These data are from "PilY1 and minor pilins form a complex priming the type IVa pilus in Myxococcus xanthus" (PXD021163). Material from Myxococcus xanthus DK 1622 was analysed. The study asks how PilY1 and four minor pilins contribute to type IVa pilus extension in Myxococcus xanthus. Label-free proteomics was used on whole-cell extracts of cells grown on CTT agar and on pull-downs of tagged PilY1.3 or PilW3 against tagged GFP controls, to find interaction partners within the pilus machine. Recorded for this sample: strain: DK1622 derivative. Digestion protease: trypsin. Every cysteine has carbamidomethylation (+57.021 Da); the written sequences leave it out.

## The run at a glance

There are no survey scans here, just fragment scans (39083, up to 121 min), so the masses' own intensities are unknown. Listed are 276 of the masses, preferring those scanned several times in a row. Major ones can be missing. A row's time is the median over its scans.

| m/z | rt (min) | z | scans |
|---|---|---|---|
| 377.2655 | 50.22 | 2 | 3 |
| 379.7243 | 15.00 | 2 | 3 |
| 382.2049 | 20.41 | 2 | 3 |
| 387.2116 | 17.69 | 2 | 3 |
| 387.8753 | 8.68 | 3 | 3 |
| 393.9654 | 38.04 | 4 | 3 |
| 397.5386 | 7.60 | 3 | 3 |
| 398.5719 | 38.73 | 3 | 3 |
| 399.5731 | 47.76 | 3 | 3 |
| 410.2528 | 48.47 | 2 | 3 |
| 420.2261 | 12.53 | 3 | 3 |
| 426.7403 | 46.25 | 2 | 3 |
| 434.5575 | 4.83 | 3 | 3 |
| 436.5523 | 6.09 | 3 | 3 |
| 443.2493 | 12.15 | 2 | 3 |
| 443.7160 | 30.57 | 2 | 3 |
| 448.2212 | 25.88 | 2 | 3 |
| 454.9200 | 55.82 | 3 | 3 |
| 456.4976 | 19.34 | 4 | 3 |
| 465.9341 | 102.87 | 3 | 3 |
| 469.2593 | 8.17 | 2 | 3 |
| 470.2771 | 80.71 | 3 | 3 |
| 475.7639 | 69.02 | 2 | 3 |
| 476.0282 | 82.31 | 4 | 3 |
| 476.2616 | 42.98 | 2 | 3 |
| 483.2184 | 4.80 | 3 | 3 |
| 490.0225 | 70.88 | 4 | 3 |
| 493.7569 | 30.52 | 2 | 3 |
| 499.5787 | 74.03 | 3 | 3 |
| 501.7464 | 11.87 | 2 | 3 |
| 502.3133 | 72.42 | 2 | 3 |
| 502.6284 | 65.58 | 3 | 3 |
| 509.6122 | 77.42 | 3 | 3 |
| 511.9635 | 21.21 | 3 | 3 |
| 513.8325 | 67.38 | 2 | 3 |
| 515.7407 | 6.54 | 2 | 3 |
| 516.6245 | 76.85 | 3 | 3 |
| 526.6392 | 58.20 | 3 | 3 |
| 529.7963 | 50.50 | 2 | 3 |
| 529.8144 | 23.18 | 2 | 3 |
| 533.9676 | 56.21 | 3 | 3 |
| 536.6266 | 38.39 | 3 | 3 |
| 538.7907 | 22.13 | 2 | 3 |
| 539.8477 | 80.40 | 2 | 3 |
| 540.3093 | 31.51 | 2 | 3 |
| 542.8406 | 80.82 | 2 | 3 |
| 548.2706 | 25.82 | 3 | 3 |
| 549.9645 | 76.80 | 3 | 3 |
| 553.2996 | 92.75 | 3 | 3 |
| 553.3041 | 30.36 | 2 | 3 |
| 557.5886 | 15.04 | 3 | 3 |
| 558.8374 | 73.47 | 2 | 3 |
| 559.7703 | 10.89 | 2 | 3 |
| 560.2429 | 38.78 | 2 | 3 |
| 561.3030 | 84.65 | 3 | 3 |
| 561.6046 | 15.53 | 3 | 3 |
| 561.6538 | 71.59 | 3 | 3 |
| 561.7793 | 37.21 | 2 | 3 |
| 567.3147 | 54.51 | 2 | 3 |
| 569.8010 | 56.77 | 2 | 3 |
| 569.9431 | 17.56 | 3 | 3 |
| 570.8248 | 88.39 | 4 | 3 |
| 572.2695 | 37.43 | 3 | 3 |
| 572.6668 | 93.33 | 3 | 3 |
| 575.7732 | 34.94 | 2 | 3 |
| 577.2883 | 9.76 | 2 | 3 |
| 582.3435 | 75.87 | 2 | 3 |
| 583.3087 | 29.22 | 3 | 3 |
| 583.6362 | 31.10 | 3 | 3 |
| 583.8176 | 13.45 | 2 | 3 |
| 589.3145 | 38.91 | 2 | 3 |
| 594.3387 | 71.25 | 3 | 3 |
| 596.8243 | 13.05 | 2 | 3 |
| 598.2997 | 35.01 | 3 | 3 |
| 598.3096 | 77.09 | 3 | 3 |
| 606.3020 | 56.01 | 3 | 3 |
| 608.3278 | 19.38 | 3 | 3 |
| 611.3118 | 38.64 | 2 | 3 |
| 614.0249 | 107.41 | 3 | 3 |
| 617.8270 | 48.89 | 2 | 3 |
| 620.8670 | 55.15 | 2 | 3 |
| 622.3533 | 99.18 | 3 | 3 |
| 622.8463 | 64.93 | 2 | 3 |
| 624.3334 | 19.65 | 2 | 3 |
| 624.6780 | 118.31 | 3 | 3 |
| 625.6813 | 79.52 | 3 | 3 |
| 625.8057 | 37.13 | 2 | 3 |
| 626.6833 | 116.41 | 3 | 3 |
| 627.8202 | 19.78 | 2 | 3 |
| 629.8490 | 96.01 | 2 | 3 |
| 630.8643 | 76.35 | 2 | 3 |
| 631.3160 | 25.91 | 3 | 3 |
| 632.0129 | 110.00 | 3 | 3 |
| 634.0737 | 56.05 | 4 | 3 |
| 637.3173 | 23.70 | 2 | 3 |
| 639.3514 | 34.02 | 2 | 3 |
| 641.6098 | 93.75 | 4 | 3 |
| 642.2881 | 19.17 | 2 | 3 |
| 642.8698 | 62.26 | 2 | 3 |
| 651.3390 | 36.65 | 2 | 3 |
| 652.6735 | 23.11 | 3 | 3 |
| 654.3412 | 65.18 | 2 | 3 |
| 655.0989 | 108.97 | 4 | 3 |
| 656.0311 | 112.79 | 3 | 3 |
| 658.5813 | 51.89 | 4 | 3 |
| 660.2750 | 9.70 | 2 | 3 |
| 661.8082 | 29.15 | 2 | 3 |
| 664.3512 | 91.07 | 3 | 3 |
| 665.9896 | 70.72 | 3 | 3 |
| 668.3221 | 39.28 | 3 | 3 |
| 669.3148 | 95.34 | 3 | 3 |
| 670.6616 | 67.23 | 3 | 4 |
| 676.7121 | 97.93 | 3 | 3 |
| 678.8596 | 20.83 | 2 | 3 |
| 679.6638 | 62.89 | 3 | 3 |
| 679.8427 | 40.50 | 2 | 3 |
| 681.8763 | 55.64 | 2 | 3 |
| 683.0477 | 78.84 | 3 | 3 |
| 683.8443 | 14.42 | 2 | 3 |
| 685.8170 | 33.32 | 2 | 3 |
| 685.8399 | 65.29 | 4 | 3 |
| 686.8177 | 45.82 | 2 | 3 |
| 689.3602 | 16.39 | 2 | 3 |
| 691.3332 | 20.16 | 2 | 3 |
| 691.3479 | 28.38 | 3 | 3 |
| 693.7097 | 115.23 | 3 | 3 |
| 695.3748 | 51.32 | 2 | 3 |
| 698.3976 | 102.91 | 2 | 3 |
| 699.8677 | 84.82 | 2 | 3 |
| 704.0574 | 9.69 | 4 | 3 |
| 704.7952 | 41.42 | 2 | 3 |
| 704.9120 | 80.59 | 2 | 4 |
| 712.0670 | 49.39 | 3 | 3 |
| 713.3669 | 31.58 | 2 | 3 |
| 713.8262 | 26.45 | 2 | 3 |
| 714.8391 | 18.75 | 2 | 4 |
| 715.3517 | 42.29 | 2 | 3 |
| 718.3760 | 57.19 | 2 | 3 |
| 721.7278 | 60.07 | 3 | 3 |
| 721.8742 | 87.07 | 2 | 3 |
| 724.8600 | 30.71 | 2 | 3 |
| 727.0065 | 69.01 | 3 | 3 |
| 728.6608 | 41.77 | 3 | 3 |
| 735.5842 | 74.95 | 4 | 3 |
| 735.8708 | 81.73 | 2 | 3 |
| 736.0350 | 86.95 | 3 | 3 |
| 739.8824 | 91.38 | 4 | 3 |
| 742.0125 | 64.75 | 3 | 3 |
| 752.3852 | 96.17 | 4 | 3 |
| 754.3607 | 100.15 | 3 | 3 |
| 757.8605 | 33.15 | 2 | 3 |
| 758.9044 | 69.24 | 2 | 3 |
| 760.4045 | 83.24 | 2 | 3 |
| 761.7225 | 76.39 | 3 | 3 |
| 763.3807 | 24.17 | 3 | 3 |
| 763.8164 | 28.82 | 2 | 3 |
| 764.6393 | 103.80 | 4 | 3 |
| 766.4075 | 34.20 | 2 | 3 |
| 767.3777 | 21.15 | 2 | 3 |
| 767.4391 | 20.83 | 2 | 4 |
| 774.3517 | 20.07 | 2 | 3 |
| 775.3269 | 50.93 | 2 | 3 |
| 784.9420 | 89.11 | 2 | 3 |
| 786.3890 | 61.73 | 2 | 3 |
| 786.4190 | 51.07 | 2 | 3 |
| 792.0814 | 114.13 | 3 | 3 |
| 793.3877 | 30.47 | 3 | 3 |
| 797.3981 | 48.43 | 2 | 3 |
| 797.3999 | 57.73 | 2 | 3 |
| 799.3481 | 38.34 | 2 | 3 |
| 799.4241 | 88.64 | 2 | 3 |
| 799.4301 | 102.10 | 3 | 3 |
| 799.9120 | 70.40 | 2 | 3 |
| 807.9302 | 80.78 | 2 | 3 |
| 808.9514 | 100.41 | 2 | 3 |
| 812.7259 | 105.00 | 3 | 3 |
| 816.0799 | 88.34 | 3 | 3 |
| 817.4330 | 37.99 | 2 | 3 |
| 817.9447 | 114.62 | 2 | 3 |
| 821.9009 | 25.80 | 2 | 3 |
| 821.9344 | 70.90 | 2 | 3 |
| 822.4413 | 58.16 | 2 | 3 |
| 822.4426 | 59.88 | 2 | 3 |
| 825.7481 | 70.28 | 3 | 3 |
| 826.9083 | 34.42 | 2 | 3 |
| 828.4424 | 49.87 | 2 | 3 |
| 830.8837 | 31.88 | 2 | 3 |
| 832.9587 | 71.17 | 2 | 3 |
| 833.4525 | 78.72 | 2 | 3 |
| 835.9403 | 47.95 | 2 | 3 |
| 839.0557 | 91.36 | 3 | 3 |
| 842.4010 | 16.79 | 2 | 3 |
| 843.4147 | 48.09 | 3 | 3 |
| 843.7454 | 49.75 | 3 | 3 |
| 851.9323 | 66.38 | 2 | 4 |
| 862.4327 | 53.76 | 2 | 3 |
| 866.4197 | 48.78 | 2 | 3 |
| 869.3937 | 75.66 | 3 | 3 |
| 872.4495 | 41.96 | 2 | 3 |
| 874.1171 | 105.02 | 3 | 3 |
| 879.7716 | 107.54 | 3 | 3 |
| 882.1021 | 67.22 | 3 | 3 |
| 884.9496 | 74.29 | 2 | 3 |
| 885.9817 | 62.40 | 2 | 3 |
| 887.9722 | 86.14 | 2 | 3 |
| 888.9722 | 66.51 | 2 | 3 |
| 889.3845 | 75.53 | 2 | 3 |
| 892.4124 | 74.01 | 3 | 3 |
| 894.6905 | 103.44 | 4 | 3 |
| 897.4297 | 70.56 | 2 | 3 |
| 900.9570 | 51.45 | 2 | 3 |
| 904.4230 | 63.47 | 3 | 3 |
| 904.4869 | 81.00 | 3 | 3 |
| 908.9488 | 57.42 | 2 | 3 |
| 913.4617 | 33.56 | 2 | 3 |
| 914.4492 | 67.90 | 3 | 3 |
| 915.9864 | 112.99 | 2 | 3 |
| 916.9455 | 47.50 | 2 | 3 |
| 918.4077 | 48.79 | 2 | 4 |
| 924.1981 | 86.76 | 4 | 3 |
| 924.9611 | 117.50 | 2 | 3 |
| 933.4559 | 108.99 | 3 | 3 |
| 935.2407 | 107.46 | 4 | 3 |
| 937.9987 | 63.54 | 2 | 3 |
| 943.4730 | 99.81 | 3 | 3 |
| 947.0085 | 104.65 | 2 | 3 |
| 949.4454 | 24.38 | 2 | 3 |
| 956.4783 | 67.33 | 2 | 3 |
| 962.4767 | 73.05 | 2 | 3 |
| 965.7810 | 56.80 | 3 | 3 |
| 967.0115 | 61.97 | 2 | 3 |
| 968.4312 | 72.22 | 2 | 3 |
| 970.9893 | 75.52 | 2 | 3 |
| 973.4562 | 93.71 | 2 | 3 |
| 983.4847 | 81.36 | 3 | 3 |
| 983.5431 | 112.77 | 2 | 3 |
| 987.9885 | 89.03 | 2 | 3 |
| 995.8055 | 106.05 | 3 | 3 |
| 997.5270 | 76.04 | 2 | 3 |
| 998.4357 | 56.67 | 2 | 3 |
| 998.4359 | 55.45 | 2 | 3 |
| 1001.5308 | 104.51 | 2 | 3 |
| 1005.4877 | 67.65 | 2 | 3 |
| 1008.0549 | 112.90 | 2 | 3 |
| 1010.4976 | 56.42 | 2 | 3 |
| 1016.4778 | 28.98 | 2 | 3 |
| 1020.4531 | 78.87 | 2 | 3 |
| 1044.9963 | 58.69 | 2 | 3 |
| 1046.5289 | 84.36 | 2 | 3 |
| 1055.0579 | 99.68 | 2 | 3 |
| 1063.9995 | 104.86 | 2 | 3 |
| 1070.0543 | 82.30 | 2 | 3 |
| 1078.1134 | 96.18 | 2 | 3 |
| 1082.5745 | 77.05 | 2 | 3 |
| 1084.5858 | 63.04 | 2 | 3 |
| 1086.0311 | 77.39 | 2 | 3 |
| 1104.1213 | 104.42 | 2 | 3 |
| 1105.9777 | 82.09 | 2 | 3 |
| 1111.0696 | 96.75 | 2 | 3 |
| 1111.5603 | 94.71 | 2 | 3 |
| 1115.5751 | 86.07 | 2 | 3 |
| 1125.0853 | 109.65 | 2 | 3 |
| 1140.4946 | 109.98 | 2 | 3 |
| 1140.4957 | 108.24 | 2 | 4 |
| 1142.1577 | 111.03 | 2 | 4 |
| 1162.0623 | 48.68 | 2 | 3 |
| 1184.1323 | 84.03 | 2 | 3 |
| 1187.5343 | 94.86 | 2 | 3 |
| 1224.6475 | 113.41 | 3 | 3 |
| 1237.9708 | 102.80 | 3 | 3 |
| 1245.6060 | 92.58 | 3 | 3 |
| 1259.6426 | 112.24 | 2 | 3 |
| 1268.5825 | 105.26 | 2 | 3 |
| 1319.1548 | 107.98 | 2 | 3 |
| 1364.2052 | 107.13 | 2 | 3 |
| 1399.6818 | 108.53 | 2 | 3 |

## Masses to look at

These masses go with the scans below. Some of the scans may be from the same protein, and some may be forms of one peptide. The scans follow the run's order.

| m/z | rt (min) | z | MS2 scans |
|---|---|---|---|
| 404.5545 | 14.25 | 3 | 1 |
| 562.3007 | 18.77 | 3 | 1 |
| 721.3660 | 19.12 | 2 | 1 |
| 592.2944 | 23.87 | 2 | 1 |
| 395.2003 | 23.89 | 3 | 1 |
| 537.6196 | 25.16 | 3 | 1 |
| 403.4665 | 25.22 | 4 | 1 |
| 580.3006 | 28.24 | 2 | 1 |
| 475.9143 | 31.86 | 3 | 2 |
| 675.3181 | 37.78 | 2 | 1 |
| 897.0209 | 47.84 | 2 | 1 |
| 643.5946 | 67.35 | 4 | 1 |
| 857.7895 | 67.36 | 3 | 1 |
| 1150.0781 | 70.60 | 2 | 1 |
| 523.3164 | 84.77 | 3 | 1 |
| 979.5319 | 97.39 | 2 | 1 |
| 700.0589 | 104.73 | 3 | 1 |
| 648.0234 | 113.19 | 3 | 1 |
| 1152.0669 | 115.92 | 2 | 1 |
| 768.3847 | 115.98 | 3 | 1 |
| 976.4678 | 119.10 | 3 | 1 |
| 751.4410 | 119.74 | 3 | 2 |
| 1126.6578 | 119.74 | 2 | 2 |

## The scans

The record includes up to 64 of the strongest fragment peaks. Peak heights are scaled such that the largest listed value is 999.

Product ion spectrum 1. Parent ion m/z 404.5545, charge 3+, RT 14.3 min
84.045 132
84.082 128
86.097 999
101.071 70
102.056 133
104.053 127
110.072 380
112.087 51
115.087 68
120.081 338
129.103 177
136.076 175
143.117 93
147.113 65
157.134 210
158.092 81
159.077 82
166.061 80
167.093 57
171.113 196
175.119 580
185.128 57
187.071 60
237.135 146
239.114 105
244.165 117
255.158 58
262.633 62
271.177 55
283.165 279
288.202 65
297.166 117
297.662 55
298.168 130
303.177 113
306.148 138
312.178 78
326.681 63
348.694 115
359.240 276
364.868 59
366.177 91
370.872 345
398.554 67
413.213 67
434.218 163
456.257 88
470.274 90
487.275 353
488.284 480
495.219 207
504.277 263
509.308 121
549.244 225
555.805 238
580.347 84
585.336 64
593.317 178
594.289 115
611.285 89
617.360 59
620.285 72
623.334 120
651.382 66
Peak assignments: 175.119: y1 +R | 288.202: y2 +L | 359.240: y3 +A | 488.284: y4 +E | 487.275: y8++ | 555.805: y9++ +H | 370.872: y9+++ | 239.114: b2 +TH | 262.633: b4++ +RE | 611.285: b5 +S | 306.148: b5++ | 158.092: y1-NH3 | 271.177: y2-NH3 | 470.274: y4-H2O | 398.554: prec-H2O+++ | 157.134: internal-AL-CO | 185.128: internal-AL | 84.045: imm(E-H2O) | 86.097: imm(L/I) | 102.056: imm(E) | 110.072: imm(H) | 112.087: imm(R-NH3)
Likeliest peptide: THRESIEALR
Estimated confidence: secure, 99%
Protein: Myo-inositol-1-phosphate synthase (MXAN_0452, Q1DF51)
Probable second peptide in the scan: VHEEVADMQR, charge 3, m/z 405.19; its peaks: 237.135: b2 | 303.177: y2 | 366.177: b3 | 434.218: y3 | 495.219: b4 | 549.244: y4 | 594.289: b5 | 620.285: y5

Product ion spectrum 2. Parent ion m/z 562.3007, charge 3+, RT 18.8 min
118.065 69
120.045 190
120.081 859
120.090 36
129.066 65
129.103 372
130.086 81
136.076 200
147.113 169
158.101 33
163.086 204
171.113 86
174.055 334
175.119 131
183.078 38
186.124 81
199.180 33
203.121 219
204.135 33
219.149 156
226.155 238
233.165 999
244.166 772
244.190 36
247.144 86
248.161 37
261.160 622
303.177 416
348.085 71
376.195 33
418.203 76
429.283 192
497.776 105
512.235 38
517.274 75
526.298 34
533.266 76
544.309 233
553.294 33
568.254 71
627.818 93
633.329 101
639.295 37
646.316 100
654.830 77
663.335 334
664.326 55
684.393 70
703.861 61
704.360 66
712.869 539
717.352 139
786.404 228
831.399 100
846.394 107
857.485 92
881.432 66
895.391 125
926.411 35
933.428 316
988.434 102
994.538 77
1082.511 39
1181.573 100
Peak assignments: 147.113: y1 +K | 244.166: y2 +P | 429.283: y4 +GK | 544.309: y5 +D | 857.485: y8 +ANK | 994.538: y9 +H | 497.776: y9++ | 627.818: y11++ +ME | 663.335: y12++ +A | 712.869: y13++ +V | 786.404: y14++ +F | 261.160: b2 +IF | 129.103: y1-H2O | 130.086: y1-NH3 | 226.155: y2-H2O | 526.298: y5-H2O | 553.294: y10-H2O++ | 703.861: y13-H2O++ | 704.360: y13-NH3++ | 881.432: b8-H2O | 233.165: a2 | 171.113: internal-VA | 186.124: internal-GK | 219.149: internal-FV-CO | 247.144: internal-FV | 120.081: imm(F)
Likeliest peptide: IFVAMEHANKDGKPK
Estimated confidence: secure, 99%
Protein: 3-oxoacid CoA-transferase family, subunit B (MXAN_3789, Q1D5V2)

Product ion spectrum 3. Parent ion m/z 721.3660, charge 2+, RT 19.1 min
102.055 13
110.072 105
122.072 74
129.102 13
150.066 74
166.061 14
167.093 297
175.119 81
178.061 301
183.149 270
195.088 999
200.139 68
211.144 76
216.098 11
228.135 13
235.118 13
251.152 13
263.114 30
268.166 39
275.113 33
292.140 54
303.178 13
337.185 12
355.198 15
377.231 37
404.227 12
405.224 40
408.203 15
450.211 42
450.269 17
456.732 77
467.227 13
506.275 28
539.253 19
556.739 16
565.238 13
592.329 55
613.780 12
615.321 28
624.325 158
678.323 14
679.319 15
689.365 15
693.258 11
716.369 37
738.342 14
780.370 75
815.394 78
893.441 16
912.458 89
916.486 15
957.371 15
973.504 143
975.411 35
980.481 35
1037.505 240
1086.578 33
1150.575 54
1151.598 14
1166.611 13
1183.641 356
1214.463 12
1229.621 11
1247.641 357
Peak assignments: 175.119: y1 +R | 404.227: y4 +GTA | 679.319: y6 +QM[Oxidation] | 780.370: y7 +T | 893.441: y8 +L | 980.481: y9 +S | 1037.505: y10 +G | 1247.641: y12 +PI | 624.325: y12++ | 195.088: b2 +GH | 292.140: b3 +P | 405.224: b4 +I | 716.369: y7-CH4SO | 916.486: y9-CH4SO | 973.504: y10-CH4SO | 1183.641: y12-CH4SO | 1229.621: y12-H2O | 592.329: y12-CH4SO++ | 615.321: y12-H2O++ | 167.093: a2 | 377.231: a4 | 689.365: prec-CH4SO++ | 183.149: internal-PI-CO | 211.144: internal-PI | 235.118: internal-HP | 268.166: internal-PIG | 355.198: internal-PIGS | 110.072: imm(H)
Likeliest peptide: GHPIGSLTQM[Oxidation]GTAR
Estimated confidence: secure, 99%
Protein: Myo-inositol-1-phosphate synthase (MXAN_0452, Q1DF51)

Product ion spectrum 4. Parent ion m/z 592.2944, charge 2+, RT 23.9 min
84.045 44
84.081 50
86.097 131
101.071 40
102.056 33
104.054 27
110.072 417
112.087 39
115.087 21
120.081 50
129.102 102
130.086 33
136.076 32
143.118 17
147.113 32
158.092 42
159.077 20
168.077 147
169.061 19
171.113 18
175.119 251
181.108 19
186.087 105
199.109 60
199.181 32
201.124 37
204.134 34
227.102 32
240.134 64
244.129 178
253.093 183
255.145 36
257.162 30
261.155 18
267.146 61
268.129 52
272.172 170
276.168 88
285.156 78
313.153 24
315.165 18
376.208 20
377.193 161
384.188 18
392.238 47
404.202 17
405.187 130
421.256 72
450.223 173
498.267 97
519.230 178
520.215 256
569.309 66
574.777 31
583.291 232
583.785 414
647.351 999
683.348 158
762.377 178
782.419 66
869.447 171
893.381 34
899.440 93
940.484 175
Peak assignments: 175.119: y1 +R | 421.256: y3 +FV | 647.351: y5 +PE | 762.377: y6 +D | 899.440: y7 +H | 450.223: y7++ | 186.087: b2 +QG | 285.156: b3 +V | 168.077: b2-H2O | 169.061: b2-NH3 | 267.146: b3-H2O | 268.129: b3-NH3 | 404.202: b4-H2O | 405.187: b4-NH3 | 519.230: b5-H2O | 520.215: b5-NH3 | 893.381: b8-NH3 | 101.071: a1 | 158.092: a2 | 257.162: a3 | 583.291: prec-H2O++ | 583.785: prec-NH3++ | 199.109: internal-PE-CO | 227.102: internal-PE | 253.093: internal-HD | 84.045: imm(E-H2O) | 102.056: imm(E) | 110.072: imm(H) | 112.087: imm(R-NH3) | 120.081: imm(F)
Likeliest peptide: QGVHDPEFVR
Estimated confidence: secure, 99%
Protein: Myo-inositol-1-phosphate synthase (MXAN_0452, Q1DF51)

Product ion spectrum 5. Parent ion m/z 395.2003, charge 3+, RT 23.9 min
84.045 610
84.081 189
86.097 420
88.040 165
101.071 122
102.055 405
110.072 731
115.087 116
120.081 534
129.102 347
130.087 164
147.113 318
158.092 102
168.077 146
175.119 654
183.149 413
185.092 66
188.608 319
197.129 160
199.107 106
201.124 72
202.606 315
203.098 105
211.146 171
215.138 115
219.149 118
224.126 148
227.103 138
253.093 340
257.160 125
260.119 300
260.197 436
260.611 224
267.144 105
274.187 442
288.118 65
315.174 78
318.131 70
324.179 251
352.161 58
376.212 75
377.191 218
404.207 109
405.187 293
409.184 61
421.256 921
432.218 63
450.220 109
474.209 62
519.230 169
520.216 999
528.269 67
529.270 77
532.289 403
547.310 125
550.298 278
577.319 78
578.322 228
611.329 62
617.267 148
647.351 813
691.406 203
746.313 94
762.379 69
Same neutral mass as scan 4, at another charge and at about the same time. The peaks in common include that scan's y1, y3, y5, y6 and y7++.
Peak assignments: 175.119: y1 +R | 274.187: y2 +V | 421.256: y3 +F | 550.298: y4 +E | 647.351: y5 +P | 324.179: y5++ | 762.379: y6 +D | 450.220: y7++ +H | 528.269: y9++ +GV | 532.289: y4-H2O | 315.174: y5-H2O++ | 168.077: b2-H2O | 267.144: b3-H2O | 404.207: b4-H2O | 405.187: b4-NH3 | 202.606: b4-H2O++ | 203.098: b4-NH3++ | 519.230: b5-H2O | 520.216: b5-NH3 | 260.119: b5-H2O++ | 260.611: b5-NH3++ | 617.267: b6-NH3 | 746.313: b7-NH3 | 101.071: a1 | 158.092: a2 | 257.160: a3 | 199.107: internal-PE-CO | 227.103: internal-PE | 253.093: internal-HD | 352.161: internal-VHD | 409.184: internal-GVHD | 84.045: imm(E-H2O) | 88.040: imm(D) | 102.055: imm(E) | 110.072: imm(H) | 120.081: imm(F)
Likeliest peptide: QGVHDPEFVR
Estimated confidence: secure, 99%
Protein: Myo-inositol-1-phosphate synthase (MXAN_0452, Q1DF51)

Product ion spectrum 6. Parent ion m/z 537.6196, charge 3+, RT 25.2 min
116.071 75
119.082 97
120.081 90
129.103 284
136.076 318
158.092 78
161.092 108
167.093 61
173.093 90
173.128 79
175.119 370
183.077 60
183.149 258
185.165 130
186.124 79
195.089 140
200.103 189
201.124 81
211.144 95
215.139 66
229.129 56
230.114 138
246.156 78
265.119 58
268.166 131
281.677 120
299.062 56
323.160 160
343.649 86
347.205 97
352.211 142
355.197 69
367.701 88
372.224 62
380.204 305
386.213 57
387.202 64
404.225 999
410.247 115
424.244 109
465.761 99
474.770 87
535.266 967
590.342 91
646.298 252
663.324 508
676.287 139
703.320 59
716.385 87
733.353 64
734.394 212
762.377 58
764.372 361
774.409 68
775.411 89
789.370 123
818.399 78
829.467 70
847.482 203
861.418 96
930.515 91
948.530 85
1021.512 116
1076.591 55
Peak assignments: 175.119: y1 +R | 246.156: y2 +A | 347.205: y3 +T | 404.225: y4 +G | 535.266: y5 +M | 663.324: y6 +Q | 764.372: y7 +T | 1021.512: y10 +GSL | 186.124: b2 +GK | 380.204: b4 +GH | 590.342: b6 +PI | 734.394: b8 +GS | 367.701: b8++ | 847.482: b9 +L | 424.244: b9++ | 948.530: b10 +T | 474.770: b10++ | 1076.591: b11 +Q | 158.092: y1-NH3 | 229.129: y2-NH3 | 386.213: y4-H2O | 387.202: y4-NH3 | 646.298: y6-NH3 | 323.160: y6-H2O++ | 716.385: b8-H2O | 829.467: b9-H2O | 930.515: b10-H2O | 465.761: b10-H2O++ | 352.211: a4 | 167.093: internal-GH-CO | 173.093: internal-TA | 173.128: internal-SL-CO | 183.149: internal-PI-CO | 195.089: internal-GH | 201.124: internal-SL | 211.144: internal-PI | 215.139: internal-LT | 230.114: internal-TQ | 268.166: internal-PIG | 355.197: internal-PIGS
Likeliest peptide: GKGHPIGSLTQMGTAR
Estimated confidence: secure, 99%
Protein: Myo-inositol-1-phosphate synthase (MXAN_0452, Q1DF51)

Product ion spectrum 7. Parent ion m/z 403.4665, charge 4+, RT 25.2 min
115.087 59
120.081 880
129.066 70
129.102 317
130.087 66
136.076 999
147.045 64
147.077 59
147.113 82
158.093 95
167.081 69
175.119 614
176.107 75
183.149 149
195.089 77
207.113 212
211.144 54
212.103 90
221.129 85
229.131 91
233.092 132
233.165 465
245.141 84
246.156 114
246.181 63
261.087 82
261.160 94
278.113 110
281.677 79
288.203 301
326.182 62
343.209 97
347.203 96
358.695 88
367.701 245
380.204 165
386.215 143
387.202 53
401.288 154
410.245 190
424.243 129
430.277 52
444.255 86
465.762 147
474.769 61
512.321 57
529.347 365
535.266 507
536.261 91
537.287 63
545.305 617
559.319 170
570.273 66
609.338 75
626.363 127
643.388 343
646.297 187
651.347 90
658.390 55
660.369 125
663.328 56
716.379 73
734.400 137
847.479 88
The same neutral mass as scan 6, at another charge and at about the same time. The peaks in common include that scan's b9, b9++, b10++, y1, y2, y3, y5 and y6.
Peak assignments: 175.119: y1 +R | 246.156: y2 +A | 347.203: y3 +T | 535.266: y5 +MG | 663.328: y6 +Q | 380.204: b4 | 734.400: b8 | 367.701: b8++ | 847.479: b9 +L | 424.243: b9++ | 474.769: b10++ +T | 158.093: y1-NH3 | 229.131: y2-NH3 | 386.215: y4-H2O | 387.202: y4-NH3 | 646.297: y6-NH3 | 716.379: b8-H2O | 358.695: b8-H2O++ | 465.762: b10-H2O++
Likeliest peptide: GKGHPIGSLTQMGTAR
Estimated confidence: secure, 99%
Protein: Myo-inositol-1-phosphate synthase (MXAN_0452, Q1DF51)

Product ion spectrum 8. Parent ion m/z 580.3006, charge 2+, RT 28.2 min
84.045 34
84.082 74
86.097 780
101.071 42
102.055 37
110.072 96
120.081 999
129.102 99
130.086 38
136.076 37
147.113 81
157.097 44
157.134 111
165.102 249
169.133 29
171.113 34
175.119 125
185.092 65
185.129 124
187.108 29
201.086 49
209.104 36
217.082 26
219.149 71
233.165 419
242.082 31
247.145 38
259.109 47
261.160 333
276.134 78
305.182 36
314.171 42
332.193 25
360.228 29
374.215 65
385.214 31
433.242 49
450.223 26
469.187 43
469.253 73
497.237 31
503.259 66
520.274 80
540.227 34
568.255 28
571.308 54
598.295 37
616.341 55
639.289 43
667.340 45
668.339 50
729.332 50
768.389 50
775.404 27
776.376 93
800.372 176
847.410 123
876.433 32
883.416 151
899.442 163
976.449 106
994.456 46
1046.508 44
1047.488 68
Compared with scan 2, the neutral mass is about 525.29 Da lighter. The peaks in common include scan 2's b2 and y1. Moved by the same mass: that scan's y8 to 332.193 (y3 here), y9 to 469.253 (y4 here).
Peak assignments: 147.113: y1 +K | 332.193: y3 +AN | 469.253: y4 +H | 598.295: y5 +E | 729.332: y6 +M | 800.372: y7 +A | 1046.508: y9 +FV | 261.160: b2 +IF | 360.228: b3 +V | 899.442: b8 | 450.223: b8++ | 129.102: y1-H2O | 130.086: y1-NH3 | 233.165: a2 | 171.113: internal-VA | 209.104: internal-HA | 219.149: internal-FV-CO | 247.145: internal-FV | 469.187: internal-AMEH | 84.045: imm(E-H2O) | 84.082: imm(K-NH3) | 86.097: imm(L/I) | 102.055: imm(E) | 110.072: imm(H) | 120.081: imm(F)
Likeliest peptide: IFVAMEHANK
Estimated confidence: secure, 99%
Protein: 3-oxoacid CoA-transferase family, subunit B (MXAN_3789, Q1D5V2)
Probable second peptide in the scan: IAEACLEGAAR, charge 2, m/z 580.79; its peaks: 175.119: y1 | 185.129: b2 | 314.171: b3 | 374.215: y4 | 503.259: y5 | 616.341: y6 | 776.376: y7 | 847.410: y8 | 976.449: y9 | 1047.488: y10

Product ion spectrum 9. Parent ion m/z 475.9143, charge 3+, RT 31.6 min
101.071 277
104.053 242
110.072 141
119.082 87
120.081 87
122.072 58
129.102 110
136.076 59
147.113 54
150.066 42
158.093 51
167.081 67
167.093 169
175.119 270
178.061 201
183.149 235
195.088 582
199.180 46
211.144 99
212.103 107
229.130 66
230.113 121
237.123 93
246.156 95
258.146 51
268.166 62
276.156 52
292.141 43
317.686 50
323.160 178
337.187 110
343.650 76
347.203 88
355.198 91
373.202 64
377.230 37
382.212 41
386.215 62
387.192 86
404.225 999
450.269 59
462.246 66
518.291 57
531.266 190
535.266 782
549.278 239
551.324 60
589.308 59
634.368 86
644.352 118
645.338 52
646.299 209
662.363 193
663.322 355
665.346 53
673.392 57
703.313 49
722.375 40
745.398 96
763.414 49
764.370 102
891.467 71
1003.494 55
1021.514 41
Compared with scan 3, the neutral mass is about 16.00 Da lighter. The peaks in common include that scan's b2, b3, y1 and y4. Moved by the same mass: scan 3's y6 to 663.322, y7 to 764.370, y10 to 1021.514.
Peak assignments: 175.119: y1 +R | 246.156: y2 +A | 347.203: y3 +T | 404.225: y4 +G | 535.266: y5 +M | 663.322: y6 +Q | 764.370: y7 +T | 1021.514: y10 +GSL | 195.088: b2 +GH | 292.141: b3 +P | 462.246: b5 +IG | 549.278: b6 +S | 662.363: b7 +L | 763.414: b8 +T | 382.212: b8++ | 891.467: b9 +Q | 158.093: y1-NH3 | 229.130: y2-NH3 | 386.215: y4-H2O | 646.299: y6-NH3 | 323.160: y6-H2O++ | 1003.494: y10-H2O | 531.266: b6-H2O | 644.352: b7-H2O | 745.398: b8-H2O | 373.202: b8-H2O++ | 167.093: a2 | 634.368: a7 | 183.149: internal-PI-CO | 211.144: internal-PI | 212.103: internal-TQ-H2O | 230.113: internal-TQ | 258.146: internal-IGS | 268.166: internal-PIG | 355.198: internal-PIGS | 101.071: imm(Q) | 104.053: imm(M) | 110.072: imm(H)
Likeliest peptide: GHPIGSLTQMGTAR
Estimated confidence: secure, 99%
Protein: Myo-inositol-1-phosphate synthase (MXAN_0452, Q1DF51)

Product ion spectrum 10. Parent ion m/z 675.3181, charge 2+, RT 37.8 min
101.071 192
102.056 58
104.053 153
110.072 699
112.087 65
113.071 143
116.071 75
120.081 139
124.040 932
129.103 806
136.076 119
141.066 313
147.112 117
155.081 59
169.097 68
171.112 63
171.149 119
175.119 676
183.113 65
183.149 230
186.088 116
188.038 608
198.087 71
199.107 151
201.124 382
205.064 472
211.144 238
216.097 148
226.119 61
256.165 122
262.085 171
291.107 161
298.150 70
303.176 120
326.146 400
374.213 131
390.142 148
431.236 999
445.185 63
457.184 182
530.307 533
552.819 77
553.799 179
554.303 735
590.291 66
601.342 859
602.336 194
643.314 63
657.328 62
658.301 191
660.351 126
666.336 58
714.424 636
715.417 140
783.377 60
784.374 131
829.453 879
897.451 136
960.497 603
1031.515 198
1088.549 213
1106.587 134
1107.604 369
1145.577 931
Peak assignments: 175.119: y1 +R | 303.176: y2 +Q | 374.213: y3 +A | 431.236: y4 +G | 530.307: y5 +V | 601.342: y6 +A | 714.424: y7 +L | 829.453: y8 +D | 960.497: y9 +M | 1031.515: y10 +A | 1088.549: y11 +G | 1145.577: y12 +G | 205.064: b2 +GM[Oxidation] | 262.085: b3 +G | 390.142: b5 +GA | 141.066: b2-CH4SO | 198.087: b3-CH4SO | 326.146: b5-CH4SO | 457.184: b6-CH4SO | 171.112: internal-AV | 186.088: internal-GGA | 101.071: imm(Q) | 104.053: imm(M) | 112.087: imm(R-NH3)
Likeliest peptide: GM[Oxidation]GGAMDLAVGAQR
Estimated confidence: secure, 99%
Protein: 3-oxoacid CoA-transferase family, subunit B (MXAN_3789, Q1D5V2)

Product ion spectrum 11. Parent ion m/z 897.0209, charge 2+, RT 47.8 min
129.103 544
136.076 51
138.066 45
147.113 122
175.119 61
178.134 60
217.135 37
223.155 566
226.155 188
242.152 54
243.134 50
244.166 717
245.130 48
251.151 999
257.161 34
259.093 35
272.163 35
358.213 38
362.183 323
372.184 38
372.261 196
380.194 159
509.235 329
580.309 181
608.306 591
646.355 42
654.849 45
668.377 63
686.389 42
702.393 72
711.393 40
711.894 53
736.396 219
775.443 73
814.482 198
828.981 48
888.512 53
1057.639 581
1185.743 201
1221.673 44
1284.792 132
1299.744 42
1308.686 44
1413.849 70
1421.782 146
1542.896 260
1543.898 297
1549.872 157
Peak assignments: 147.113: y1 +K | 244.166: y2 +P | 372.261: y3 +K | 1057.639: y9 | 1185.743: y10 +K | 1284.792: y11 +V | 1413.849: y12 +E | 1542.896: y13 +E | 251.151: b2 +HL | 380.194: b3 +E | 509.235: b4 +E | 608.306: b5 +V | 736.396: b6 +K | 1221.673: b10 | 1308.686: b11 +S | 654.849: b11++ | 1421.782: b12 +I | 711.393: b12++ | 1549.872: b13 +K | 775.443: b13++ | 129.103: y1-H2O | 226.155: y2-H2O | 362.183: b3-H2O | 702.393: b12-H2O++ | 223.155: a2 | 580.309: a5 | 888.512: prec-NH3++ | 217.135: internal-PF-CO | 242.152: internal-LQ | 243.134: internal-LE | 245.130: internal-PF | 259.093: internal-EE | 358.213: internal-PFL | 686.389: internal-PFLQSI | 711.894: b12++ iso1 | 1543.898: y13 iso1
Likeliest peptide: HLEEVKPFLQSIKPK
Estimated confidence: secure, 99%
Protein: Myo-inositol-1-phosphate synthase (MXAN_0452, Q1DF51)

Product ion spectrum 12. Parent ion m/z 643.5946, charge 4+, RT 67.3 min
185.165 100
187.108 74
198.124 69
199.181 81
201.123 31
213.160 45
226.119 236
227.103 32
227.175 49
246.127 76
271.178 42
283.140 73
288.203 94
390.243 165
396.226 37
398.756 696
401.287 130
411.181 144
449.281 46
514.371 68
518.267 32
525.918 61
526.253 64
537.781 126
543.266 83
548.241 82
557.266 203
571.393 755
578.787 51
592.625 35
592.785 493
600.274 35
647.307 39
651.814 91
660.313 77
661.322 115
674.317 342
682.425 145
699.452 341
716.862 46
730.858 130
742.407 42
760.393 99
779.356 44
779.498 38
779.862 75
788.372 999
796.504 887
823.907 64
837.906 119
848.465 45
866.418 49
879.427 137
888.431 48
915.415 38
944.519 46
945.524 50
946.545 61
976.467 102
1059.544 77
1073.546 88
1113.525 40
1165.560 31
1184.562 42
Peak assignments: 288.203: y2 +LR | 401.287: y3 +I | 514.371: y4 +L | 571.393: y5 +G | 699.452: y6 +Q | 796.504: y7 +P | 398.756: y7++ | 449.281: y8++ +T | 411.181: b3 +CIH | 548.241: b4 +H | 661.322: b5 +I | 760.393: b6 +V | 976.467: b8 +TD | 1113.525: b9 +H | 557.266: b9++ | 1184.562: b10 +A | 592.785: b10++ | 674.317: b11++ +Y | 730.858: b12++ +I | 788.372: b13++ +D | 525.918: b13+++ | 837.906: b14++ +V | 888.431: b15++ +T | 592.625: b15+++ | 271.178: y2-NH3 | 682.425: y6-NH3 | 390.243: y7-NH3++ | 879.427: b15-H2O++ | 246.127: a2 | 185.165: internal-IV-CO | 198.124: internal-PQ-CO | 199.181: internal-LI-CO | 201.123: internal-VT | 213.160: internal-IV | 226.119: internal-PQ | 227.175: internal-LI | 283.140: internal-PQG | 396.226: internal-PQGL | 526.253: b13+++ iso1
Likeliest peptide: CIHHIVTDHAYIDVTPQGLILR
Estimated confidence: secure, 99%
Protein: 3-oxoacid CoA-transferase family, subunit B (MXAN_3789, Q1D5V2)

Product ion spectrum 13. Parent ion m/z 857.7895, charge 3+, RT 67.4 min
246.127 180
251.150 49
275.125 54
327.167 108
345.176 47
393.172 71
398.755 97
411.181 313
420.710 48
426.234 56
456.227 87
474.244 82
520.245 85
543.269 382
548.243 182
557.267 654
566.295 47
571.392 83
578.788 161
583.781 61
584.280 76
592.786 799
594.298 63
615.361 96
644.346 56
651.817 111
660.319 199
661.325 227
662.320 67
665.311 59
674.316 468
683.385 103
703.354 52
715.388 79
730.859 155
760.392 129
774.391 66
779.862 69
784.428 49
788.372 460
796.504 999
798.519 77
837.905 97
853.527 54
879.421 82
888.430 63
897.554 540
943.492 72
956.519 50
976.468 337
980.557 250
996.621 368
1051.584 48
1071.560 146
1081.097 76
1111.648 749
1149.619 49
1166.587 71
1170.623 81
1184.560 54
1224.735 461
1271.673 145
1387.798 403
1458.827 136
The same neutral mass as scan 12, in a different charge state and at about the same time. Recurring here: that scan's b11++, b12++, b13++, b14++, b15++, y5, y7 and y7++.
Peak assignments: 571.392: y5 | 796.504: y7 +PQ | 398.755: y7++ | 897.554: y8 +T | 996.621: y9 +V | 1111.648: y10 +D | 1224.735: y11 +I | 1387.798: y12 +Y | 1458.827: y13 +A | 1081.097: y19++ | 1149.619: y20++ +H | 411.181: b3 +CIH | 548.243: b4 +H | 661.325: b5 +I | 760.392: b6 +V | 976.468: b8 +TD | 557.267: b9++ +H | 1184.560: b10 +A | 592.786: b10++ | 674.316: b11++ +Y | 730.859: b12++ +I | 788.372: b13++ +D | 837.905: b14++ +V | 888.430: b15++ +T | 393.172: b3-H2O | 583.781: b10-H2O++ | 665.311: b11-H2O++ | 879.421: b15-H2O++ | 246.127: a2 | 520.245: a4 | 251.150: internal-IH | 275.125: internal-HH | 327.167: internal-TPQ | 426.234: internal-VTPQ | 584.280: b10-H2O++ iso1
Likeliest peptide: CIHHIVTDHAYIDVTPQGLILR
Estimated confidence: secure, 99%
Protein: 3-oxoacid CoA-transferase family, subunit B (MXAN_3789, Q1D5V2)
Probable second peptide in the scan: TFDWDAPVTPPATAAR, charge 2, m/z 858.42; its peaks: 683.385: y7 | 784.428: y8 | 980.557: y10 | 1051.584: y11

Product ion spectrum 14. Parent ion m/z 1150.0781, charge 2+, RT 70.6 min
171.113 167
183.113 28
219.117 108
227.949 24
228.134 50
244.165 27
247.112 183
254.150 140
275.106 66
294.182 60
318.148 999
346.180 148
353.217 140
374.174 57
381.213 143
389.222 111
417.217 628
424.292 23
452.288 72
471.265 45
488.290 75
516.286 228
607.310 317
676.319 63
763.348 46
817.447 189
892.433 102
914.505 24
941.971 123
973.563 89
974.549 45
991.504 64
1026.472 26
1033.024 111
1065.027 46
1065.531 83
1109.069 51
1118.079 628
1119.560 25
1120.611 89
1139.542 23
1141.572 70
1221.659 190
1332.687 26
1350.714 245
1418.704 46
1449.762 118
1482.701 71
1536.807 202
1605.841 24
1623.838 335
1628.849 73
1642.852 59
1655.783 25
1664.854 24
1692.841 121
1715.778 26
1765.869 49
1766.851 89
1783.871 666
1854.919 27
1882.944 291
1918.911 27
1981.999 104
Peak assignments: 294.182: y2 +FK | 381.213: y3 +S | 607.310: y5 +PE | 817.447: y7 +PL | 1120.611: y9 +FR | 1221.659: y10 +T | 1350.714: y11 +E | 1449.762: y12 +V | 1536.807: y13 +S | 1623.838: y14 +S | 1783.871: y15 +C | 892.433: y15++ | 1882.944: y16 +V | 941.971: y16++ | 1981.999: y17 +V | 991.504: y17++ | 1065.027: y18++ +M[Oxidation] | 171.113: b2 +AV | 318.148: b3 +M[Oxidation] | 417.217: b4 +V | 516.286: b5 +V | 676.319: b6 +C | 763.348: b7 +S | 1482.701: b13 | 1692.841: b15 +PL | 1332.687: y11-H2O | 1605.841: y14-H2O | 1765.869: y15-H2O | 1766.851: y15-NH3 | 1033.024: y18-CH4SO++ | 254.150: b3-CH4SO | 353.217: b4-CH4SO | 452.288: b5-CH4SO | 1418.704: b13-CH4SO | 1628.849: b15-CH4SO | 389.222: a4 | 488.290: a5 | 1664.854: a15 | 1118.079: prec-CH4SO++ | 1141.572: prec-NH3++ | 219.117: internal-VM[Oxidation]-CO | 247.112: internal-VM[Oxidation] | 346.180: internal-VM[Oxidation]V | 1065.531: y18++ iso1
Likeliest peptide: AVM[Oxidation]VVCSSVETFRPLPESFK
Estimated confidence: secure, 99%
Protein: Myo-inositol-1-phosphate synthase (MXAN_0452, Q1DF51)

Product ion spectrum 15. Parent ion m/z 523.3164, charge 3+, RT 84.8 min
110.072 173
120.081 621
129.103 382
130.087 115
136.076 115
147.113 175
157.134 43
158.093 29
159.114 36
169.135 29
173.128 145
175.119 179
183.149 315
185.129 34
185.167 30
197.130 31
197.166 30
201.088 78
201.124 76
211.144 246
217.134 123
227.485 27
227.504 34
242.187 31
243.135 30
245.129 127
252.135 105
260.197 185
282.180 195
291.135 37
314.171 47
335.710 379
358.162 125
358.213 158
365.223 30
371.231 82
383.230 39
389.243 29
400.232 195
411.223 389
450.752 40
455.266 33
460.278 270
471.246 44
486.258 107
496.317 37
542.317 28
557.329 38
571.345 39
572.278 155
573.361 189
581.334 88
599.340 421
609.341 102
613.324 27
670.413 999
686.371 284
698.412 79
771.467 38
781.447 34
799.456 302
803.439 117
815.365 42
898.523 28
Peak assignments: 147.113: y1 +K | 260.197: y2 +L | 389.243: y3 +E | 460.278: y4 +A | 573.361: y5 +L | 670.413: y6 +P | 335.710: y6++ | 201.124: b2 +TV | 557.329: b5 +KLN[Deamidated] | 686.371: b6 +E | 799.456: b7 +L | 400.232: b7++ | 898.523: b8 +V | 129.103: y1-H2O | 130.087: y1-NH3 | 242.187: y2-H2O | 371.231: y3-H2O | 781.447: b7-H2O | 173.128: a2 | 771.467: a7 | 157.134: internal-LA-CO | 169.135: internal-VP-CO | 183.149: internal-PL-CO | 185.129: internal-LA | 197.130: internal-VP | 201.088: internal-AE | 211.144: internal-PL | 243.135: internal-EL | 282.180: internal-PLA | 314.171: internal-LAE | 358.162: internal-LN[Deamidated]E | 411.223: internal-PLAE | 471.246: internal-LN[Deamidated]EL | 486.258: internal-KLN[Deamidated]E
Likeliest peptide: TVKLN[Deamidated]ELVPLAELK
Estimated confidence: probable, 95%
Protein: Myo-inositol-1-phosphate synthase (MXAN_0452, Q1DF51)

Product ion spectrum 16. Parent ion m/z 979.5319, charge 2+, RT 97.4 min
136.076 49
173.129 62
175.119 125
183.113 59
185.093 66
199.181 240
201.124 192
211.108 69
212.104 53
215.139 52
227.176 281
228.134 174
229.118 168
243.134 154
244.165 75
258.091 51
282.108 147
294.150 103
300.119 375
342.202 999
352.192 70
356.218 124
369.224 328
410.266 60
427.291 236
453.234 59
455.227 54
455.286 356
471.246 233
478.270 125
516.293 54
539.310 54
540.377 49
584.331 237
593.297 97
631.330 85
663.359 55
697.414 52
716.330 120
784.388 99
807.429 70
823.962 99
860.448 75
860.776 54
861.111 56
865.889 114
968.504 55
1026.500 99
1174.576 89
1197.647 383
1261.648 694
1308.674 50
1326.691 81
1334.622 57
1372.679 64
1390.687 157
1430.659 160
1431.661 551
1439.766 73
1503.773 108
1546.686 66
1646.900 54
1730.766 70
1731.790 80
Peak assignments: 294.150: y2 +M[Oxidation]K | 478.270: y4 +AL | 593.297: y5 +D | 807.429: y7 +TL | 1261.648: y11 | 631.330: y11++ | 1390.687: y12 +E | 1503.773: y13 +L | 227.176: b2 +LL | 342.202: b3 +D | 455.286: b4 +I | 697.414: b6 +LE | 1197.647: y11-CH4SO | 1326.691: y12-CH4SO | 1372.679: y12-H2O | 1646.900: b15-H2O | 199.181: a2 | 427.291: a4 | 356.218: internal-ILE | 455.227: internal-PTQQ | 471.246: internal-DILE
Likeliest peptide: LLDILEPTQQTLDALM[Oxidation]K
Estimated confidence: secure, 99%
Protein: Small ribosomal subunit protein uS10 (rpsJ, Q1D775)

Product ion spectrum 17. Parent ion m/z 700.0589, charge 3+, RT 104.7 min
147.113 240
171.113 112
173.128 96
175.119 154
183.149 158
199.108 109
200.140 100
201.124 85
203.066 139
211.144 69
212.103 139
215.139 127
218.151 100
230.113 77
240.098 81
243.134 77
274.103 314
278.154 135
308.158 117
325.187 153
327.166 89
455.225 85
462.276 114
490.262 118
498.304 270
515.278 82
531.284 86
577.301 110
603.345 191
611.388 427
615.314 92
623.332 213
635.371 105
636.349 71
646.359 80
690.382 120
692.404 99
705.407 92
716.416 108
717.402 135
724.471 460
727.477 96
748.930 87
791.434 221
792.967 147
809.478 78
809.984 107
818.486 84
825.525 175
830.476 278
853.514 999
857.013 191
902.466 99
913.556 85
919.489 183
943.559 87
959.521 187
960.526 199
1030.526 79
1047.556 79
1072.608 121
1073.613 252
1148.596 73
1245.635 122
Peak assignments: 147.113: y1 +K | 278.154: y2 +M | 462.276: y4 +AL | 577.301: y5 +D | 690.382: y6 +L | 791.434: y7 +T | 919.489: y8 +Q | 1047.556: y9 +Q | 1148.596: y10 +T | 623.332: y11++ +P | 498.304: b4 | 611.388: b5 +I | 724.471: b6 +L | 853.514: b7 +E | 902.466: y8-NH3 | 1030.526: y9-NH3 | 515.278: y9-H2O++ | 825.525: a7 | 171.113: internal-PT-CO | 199.108: internal-PT | 212.103: internal-TQ-H2O | 215.139: internal-TL | 230.113: internal-TQ | 243.134: internal-LE | 327.166: internal-PTQ | 455.225: internal-PTQQ
Likeliest peptide: RLLDILEPTQQTLDALMK
Estimated confidence: secure, 99%
Protein: Small ribosomal subunit protein uS10 (rpsJ, Q1D775)
Probable second peptide in the scan: SDALKLRQIMLNLLSNAAK, charge 3, m/z 700.41; its peaks: 203.066: b2 | 218.151: y2 | 274.103: b3 | 490.262: y5 | 603.345: y6 | 830.476: y8 | 943.559: y9

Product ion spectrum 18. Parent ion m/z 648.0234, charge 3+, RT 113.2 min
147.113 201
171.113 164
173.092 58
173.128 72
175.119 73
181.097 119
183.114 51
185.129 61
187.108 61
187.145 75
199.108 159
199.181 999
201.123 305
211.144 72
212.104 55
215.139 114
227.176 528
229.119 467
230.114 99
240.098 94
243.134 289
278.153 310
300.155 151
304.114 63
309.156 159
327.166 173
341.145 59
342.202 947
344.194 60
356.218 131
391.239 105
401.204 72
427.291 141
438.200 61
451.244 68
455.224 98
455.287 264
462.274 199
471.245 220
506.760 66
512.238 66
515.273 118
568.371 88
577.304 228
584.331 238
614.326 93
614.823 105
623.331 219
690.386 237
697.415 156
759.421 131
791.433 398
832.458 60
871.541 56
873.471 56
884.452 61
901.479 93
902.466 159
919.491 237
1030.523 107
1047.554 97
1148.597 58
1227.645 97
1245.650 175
Against scan 16, the neutral mass is about 16.00 Da lighter. Shared peaks include that scan's b2, b3, b4 and b6. Moved by the same mass: scan 16's y2 to 278.153, y4 to 462.274, y5 to 577.304, y7 to 791.433, y11 to 1245.650.
Peak assignments: 147.113: y1 +K | 278.153: y2 +M | 391.239: y3 +L | 462.274: y4 +A | 577.304: y5 +D | 690.386: y6 +L | 791.433: y7 +T | 919.491: y8 +Q | 1047.554: y9 +Q | 1148.597: y10 +T | 1245.650: y11 +P | 623.331: y11++ | 227.176: b2 +LL | 342.202: b3 +D | 455.287: b4 +I | 568.371: b5 +L | 697.415: b6 +E | 901.479: y8-H2O | 902.466: y8-NH3 | 451.244: y8-H2O++ | 1030.523: y9-NH3 | 515.273: y9-H2O++ | 1227.645: y11-H2O | 614.326: y11-H2O++ | 199.181: a2 | 427.291: a4 | 171.113: internal-PT-CO | 181.097: internal-PT-H2O | 185.129: internal-AL | 187.145: internal-TL-CO | 199.108: internal-PT | 201.123: internal-LD-CO | 212.104: internal-TQ-H2O | 215.139: internal-TL | 229.119: internal-LD | 230.114: internal-TQ | 243.134: internal-LE | 300.155: internal-LDA | 309.156: internal-PTQ-H2O | 327.166: internal-PTQ | 356.218: internal-ILE | 401.204: internal-TLDA | 455.224: internal-PTQQ | 471.245: internal-DILE | 614.823: y11-H2O++ iso1
Likeliest peptide: LLDILEPTQQTLDALMK
Estimated confidence: secure, 99%
Protein: Small ribosomal subunit protein uS10 (rpsJ, Q1D775)

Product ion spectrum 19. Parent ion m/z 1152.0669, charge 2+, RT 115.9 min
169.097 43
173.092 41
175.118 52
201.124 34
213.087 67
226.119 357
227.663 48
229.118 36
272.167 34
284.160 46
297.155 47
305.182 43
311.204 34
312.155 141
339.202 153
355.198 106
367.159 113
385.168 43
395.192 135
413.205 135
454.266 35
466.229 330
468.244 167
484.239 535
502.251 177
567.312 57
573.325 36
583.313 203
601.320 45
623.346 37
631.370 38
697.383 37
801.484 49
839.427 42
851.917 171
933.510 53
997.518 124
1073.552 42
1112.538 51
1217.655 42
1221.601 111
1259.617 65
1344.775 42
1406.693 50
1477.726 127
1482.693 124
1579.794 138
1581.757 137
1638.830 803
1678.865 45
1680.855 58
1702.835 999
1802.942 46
Peak assignments: 175.118: y1 +R | 997.518: y9 | 1112.538: y10 +D | 1259.617: y11 +F | 1406.693: y12 +F | 1477.726: y13 +A | 1702.835: y16 +PGA | 851.917: y16++ | 502.251: b5 | 601.320: b6 +V | 1638.830: y16-CH4SO | 213.087: b2-H2O | 312.155: b3-H2O | 413.205: b4-H2O | 484.239: b5-H2O | 583.313: b6-H2O | 573.325: a6 | 173.092: internal-TA | 201.124: internal-TV | 226.119: internal-PGA | 297.155: internal-PGAA
Likeliest peptide: ETVTAVPGAAFFDSALSFGM[Oxidation]IR
Estimated confidence: probable, 90%
Protein: 3-oxoacid CoA-transferase family, subunit B (MXAN_3789, Q1D5V2)

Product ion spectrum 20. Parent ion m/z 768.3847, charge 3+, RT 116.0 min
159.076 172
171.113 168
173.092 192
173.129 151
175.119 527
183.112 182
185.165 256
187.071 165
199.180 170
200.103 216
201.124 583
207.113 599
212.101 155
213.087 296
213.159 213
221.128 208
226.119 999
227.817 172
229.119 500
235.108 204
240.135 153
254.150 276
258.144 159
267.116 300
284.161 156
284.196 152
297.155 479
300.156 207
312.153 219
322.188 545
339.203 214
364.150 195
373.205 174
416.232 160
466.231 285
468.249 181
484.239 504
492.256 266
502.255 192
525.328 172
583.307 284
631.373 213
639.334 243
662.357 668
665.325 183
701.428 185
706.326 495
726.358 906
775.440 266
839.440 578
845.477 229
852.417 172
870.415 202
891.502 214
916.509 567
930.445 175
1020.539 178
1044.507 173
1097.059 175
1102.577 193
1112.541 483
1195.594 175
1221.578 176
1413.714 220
Same neutral mass as scan 19, at another charge and at about the same time. Recurring here: that scan's b5, y1 and y10.
Peak assignments: 175.119: y1 +R | 492.256: y4 +GM[Oxidation]I | 639.334: y5 +F | 726.358: y6 +S | 839.440: y7 +L | 1112.541: y10 +DSA | 502.255: b5 | 662.357: y6-CH4SO | 775.440: y7-CH4SO | 1413.714: y13-CH4SO | 213.087: b2-H2O | 312.153: b3-H2O | 484.239: b5-H2O | 583.307: b6-H2O | 200.103: internal-GAA | 226.119: internal-PGA | 254.150: internal-VPG | 297.155: internal-PGAA | 373.205: internal-TVTA
Likeliest peptide: ETVTAVPGAAFFDSALSFGM[Oxidation]IR
Estimated confidence: probable, 90%
Protein: 3-oxoacid CoA-transferase family, subunit B (MXAN_3789, Q1D5V2)

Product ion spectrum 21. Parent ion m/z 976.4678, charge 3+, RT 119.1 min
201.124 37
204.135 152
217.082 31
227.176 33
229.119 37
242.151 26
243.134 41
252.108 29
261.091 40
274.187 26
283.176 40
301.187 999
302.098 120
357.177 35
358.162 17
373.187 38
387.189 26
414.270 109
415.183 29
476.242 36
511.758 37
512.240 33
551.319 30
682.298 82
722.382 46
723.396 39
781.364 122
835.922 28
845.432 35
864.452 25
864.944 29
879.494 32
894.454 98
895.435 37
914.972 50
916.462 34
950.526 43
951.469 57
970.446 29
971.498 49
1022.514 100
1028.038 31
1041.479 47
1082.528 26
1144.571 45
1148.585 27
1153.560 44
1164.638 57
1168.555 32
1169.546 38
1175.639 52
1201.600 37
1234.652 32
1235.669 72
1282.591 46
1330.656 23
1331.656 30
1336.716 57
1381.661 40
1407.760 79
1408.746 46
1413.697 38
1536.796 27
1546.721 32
Peak assignments: 204.135: y2 +GK | 301.187: y3 +P | 414.270: y4 +I | 845.432: y7 +NWM | 916.462: y8 +A | 1144.571: y10 +DL | 1201.600: y11 +G | 1330.656: y12 +E | 1546.721: y14 +SE | 252.108: b3 +GGH | 682.298: b7 | 781.364: b8 +V | 894.454: b9 +L | 951.469: b10 +G | 476.242: b10++ | 1022.514: b11 +A | 511.758: b11++ | 1153.560: b12 +M | 1282.591: b13 +E | 1381.661: b14 +V | 283.176: y3-H2O | 970.446: prec-H2O+++ | 201.124: internal-ID-CO | 217.082: internal-SE | 229.119: internal-ID | 242.151: internal-LGA | 261.091: internal-ME | 302.098: internal-EGD | 357.177: internal-GDLA | 415.183: internal-EGDL | 1331.656: y12 iso1
Likeliest peptide: GGHIDMAVLGAMEVSEEGDLANWMIPGK
Estimated confidence: secure, 99%
Protein: 3-oxoacid CoA-transferase family, subunit B (MXAN_3789, Q1D5V2)

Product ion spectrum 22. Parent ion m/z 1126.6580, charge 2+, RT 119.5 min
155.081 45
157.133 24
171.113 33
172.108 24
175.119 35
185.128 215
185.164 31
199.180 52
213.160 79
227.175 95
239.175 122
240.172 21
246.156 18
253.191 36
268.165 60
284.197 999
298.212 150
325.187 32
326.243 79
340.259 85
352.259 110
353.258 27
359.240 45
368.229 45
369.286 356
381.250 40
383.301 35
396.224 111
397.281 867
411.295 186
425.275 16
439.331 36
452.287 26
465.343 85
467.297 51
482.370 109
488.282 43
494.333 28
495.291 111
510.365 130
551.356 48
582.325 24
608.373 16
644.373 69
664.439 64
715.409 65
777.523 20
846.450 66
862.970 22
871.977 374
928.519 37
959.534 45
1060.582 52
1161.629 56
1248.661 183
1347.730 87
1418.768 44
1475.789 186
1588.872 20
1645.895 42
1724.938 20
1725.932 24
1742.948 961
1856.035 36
Peak assignments: 175.119: y1 +R | 246.156: y2 +A | 359.240: y3 +L | 488.282: y4 +E | 644.373: y6 +GV | 715.409: y7 +A | 846.450: y8 +M | 959.534: y9 +L | 1060.582: y10 +T | 1161.629: y11 +T | 1248.661: y12 +S | 1347.730: y13 +V | 1418.768: y14 +A | 1475.789: y15 +G | 1588.872: y16 +L | 1645.895: y17 +G | 1742.948: y18 +P | 871.977: y18++ | 1856.035: y19 +I | 928.519: y19++ | 185.128: b2 +LA | 284.197: b3 +V | 397.281: b4 +L | 510.365: b5 +I | 664.439: b7 +PG | 777.523: b8 +L | 1724.938: y18-H2O | 1725.932: y18-NH3 | 862.970: y18-H2O++ | 157.133: a2 | 369.286: a4 | 482.370: a5 | 155.081: internal-PG | 171.113: internal-AV | 185.164: internal-VL-CO | 199.180: internal-LI-CO | 213.160: internal-VL | 227.175: internal-LI | 268.165: internal-IPG | 325.187: internal-PGLG | 326.243: internal-VLI | 381.250: internal-LIPG | 396.224: internal-PGLGA | 495.291: internal-PGLGAV
Likeliest peptide: LAVLIPGLGAVSTTLMAGVELAR
Estimated confidence: secure, 99%
Protein: Myo-inositol-1-phosphate synthase (MXAN_0452, Q1DF51)

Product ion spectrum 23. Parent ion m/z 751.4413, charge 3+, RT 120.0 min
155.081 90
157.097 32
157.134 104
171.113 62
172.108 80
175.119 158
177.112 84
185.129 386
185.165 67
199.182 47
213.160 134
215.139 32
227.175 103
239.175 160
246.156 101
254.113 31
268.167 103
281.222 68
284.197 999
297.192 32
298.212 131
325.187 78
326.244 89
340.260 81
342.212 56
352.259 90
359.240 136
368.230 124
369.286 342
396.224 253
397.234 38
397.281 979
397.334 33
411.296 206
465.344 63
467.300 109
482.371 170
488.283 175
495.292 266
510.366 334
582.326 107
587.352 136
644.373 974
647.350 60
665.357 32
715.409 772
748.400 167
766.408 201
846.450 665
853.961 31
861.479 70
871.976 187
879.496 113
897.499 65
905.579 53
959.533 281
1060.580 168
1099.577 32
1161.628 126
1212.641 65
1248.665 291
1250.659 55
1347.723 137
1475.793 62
The same neutral mass as scan 22, at another charge. Recurring here: scan 22's y8, y9, y10, y11, y12, y13, y15 and y18++.
Peak assignments: 175.119: y1 +R | 246.156: y2 +A | 359.240: y3 +L | 488.283: y4 +E | 587.352: y5 +V | 644.373: y6 +G | 715.409: y7 +A | 846.450: y8 +M | 959.533: y9 +L | 1060.580: y10 +T | 1161.628: y11 +T | 1248.665: y12 +S | 1347.723: y13 +V | 1475.793: y15 +GA | 871.976: y18++ +PGL | 185.129: b2 +LA | 284.197: b3 +V | 397.281: b4 +L | 510.366: b5 +I | 905.579: b10 | 342.212: y3-NH3 | 665.357: y13-H2O++ | 157.134: a2 | 369.286: a4 | 482.371: a5 | 155.081: internal-PG | 157.097: internal-GV | 171.113: internal-AV | 185.165: internal-VL-CO | 199.182: internal-LI-CO | 213.160: internal-VL | 215.139: internal-TL | 227.175: internal-LI | 268.167: internal-IPG | 325.187: internal-PGLG | 326.244: internal-VLI | 396.224: internal-PGLGA | 495.292: internal-PGLGAV
Likeliest peptide: LAVLIPGLGAVSTTLMAGVELAR
Estimated confidence: secure, 99%
Protein: Myo-inositol-1-phosphate synthase (MXAN_0452, Q1DF51)

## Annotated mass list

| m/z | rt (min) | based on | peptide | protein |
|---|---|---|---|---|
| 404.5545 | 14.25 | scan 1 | THRESIEALR | Myo-inositol-1-phosphate synthase (Q1DF51) |
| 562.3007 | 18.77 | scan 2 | IFVAMEHANKDGKPK | 3-oxoacid CoA-transferase family, subunit B (Q1D5V2) |
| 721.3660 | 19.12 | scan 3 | GHPIGSLTQM[Oxidation]GTAR | Myo-inositol-1-phosphate synthase (Q1DF51) |
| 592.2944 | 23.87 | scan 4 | QGVHDPEFVR | Myo-inositol-1-phosphate synthase (Q1DF51) |
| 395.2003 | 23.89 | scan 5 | QGVHDPEFVR | Myo-inositol-1-phosphate synthase (Q1DF51) |
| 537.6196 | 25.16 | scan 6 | GKGHPIGSLTQMGTAR | Myo-inositol-1-phosphate synthase (Q1DF51) |
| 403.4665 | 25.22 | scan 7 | GKGHPIGSLTQMGTAR | Myo-inositol-1-phosphate synthase (Q1DF51) |
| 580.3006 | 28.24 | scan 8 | IFVAMEHANK | 3-oxoacid CoA-transferase family, subunit B (Q1D5V2) |
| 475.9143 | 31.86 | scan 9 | GHPIGSLTQMGTAR | Myo-inositol-1-phosphate synthase (Q1DF51) |
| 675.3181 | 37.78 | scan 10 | GM[Oxidation]GGAMDLAVGAQR | 3-oxoacid CoA-transferase family, subunit B (Q1D5V2) |
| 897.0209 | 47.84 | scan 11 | HLEEVKPFLQSIKPK | Myo-inositol-1-phosphate synthase (Q1DF51) |
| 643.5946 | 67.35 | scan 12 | CIHHIVTDHAYIDVTPQGLILR | 3-oxoacid CoA-transferase family, subunit B (Q1D5V2) |
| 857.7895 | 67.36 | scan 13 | CIHHIVTDHAYIDVTPQGLILR | 3-oxoacid CoA-transferase family, subunit B (Q1D5V2) |
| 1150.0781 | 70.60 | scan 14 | AVM[Oxidation]VVCSSVETFRPLPESFK | Myo-inositol-1-phosphate synthase (Q1DF51) |
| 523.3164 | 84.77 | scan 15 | TVKLN[Deamidated]ELVPLAELK | Myo-inositol-1-phosphate synthase (Q1DF51) |
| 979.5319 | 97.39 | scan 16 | LLDILEPTQQTLDALM[Oxidation]K | rpsJ |
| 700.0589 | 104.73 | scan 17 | RLLDILEPTQQTLDALMK | rpsJ |
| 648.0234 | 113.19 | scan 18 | LLDILEPTQQTLDALMK | rpsJ |
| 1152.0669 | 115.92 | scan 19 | ETVTAVPGAAFFDSALSFGM[Oxidation]IR | 3-oxoacid CoA-transferase family, subunit B (Q1D5V2) |
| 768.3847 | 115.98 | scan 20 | ETVTAVPGAAFFDSALSFGM[Oxidation]IR | 3-oxoacid CoA-transferase family, subunit B (Q1D5V2) |
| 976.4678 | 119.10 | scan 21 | GGHIDMAVLGAMEVSEEGDLANWMIPGK | 3-oxoacid CoA-transferase family, subunit B (Q1D5V2) |
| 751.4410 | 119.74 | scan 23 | LAVLIPGLGAVSTTLMAGVELAR | Myo-inositol-1-phosphate synthase (Q1DF51) |
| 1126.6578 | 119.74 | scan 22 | LAVLIPGLGAVSTTLMAGVELAR | Myo-inositol-1-phosphate synthase (Q1DF51) |

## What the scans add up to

- Scans 1, 3, 4, 5, 6, 7, 9, 11, 14, 15, 22 and 23: 8 peptides of Myo-inositol-1-phosphate synthase (MXAN_0452, Q1DF51). These scans cover residues 14-36, 38-53, 62-75, 103-127, 139-148 and 163-182 of its 444 residues.
- Scans 2, 8, 10, 12, 13, 19, 20 and 21: 6 peptides of 3-oxoacid CoA-transferase family, subunit B (MXAN_3789, Q1D5V2). These scans cover residues 72-121, 125-153 and 167-188 of its 218 residues.
- Scans 16, 17 and 18: 2 peptides of Small ribosomal subunit protein uS10 (rpsJ, Q1D775). These scans cover residues 72-89 of its 102 residues.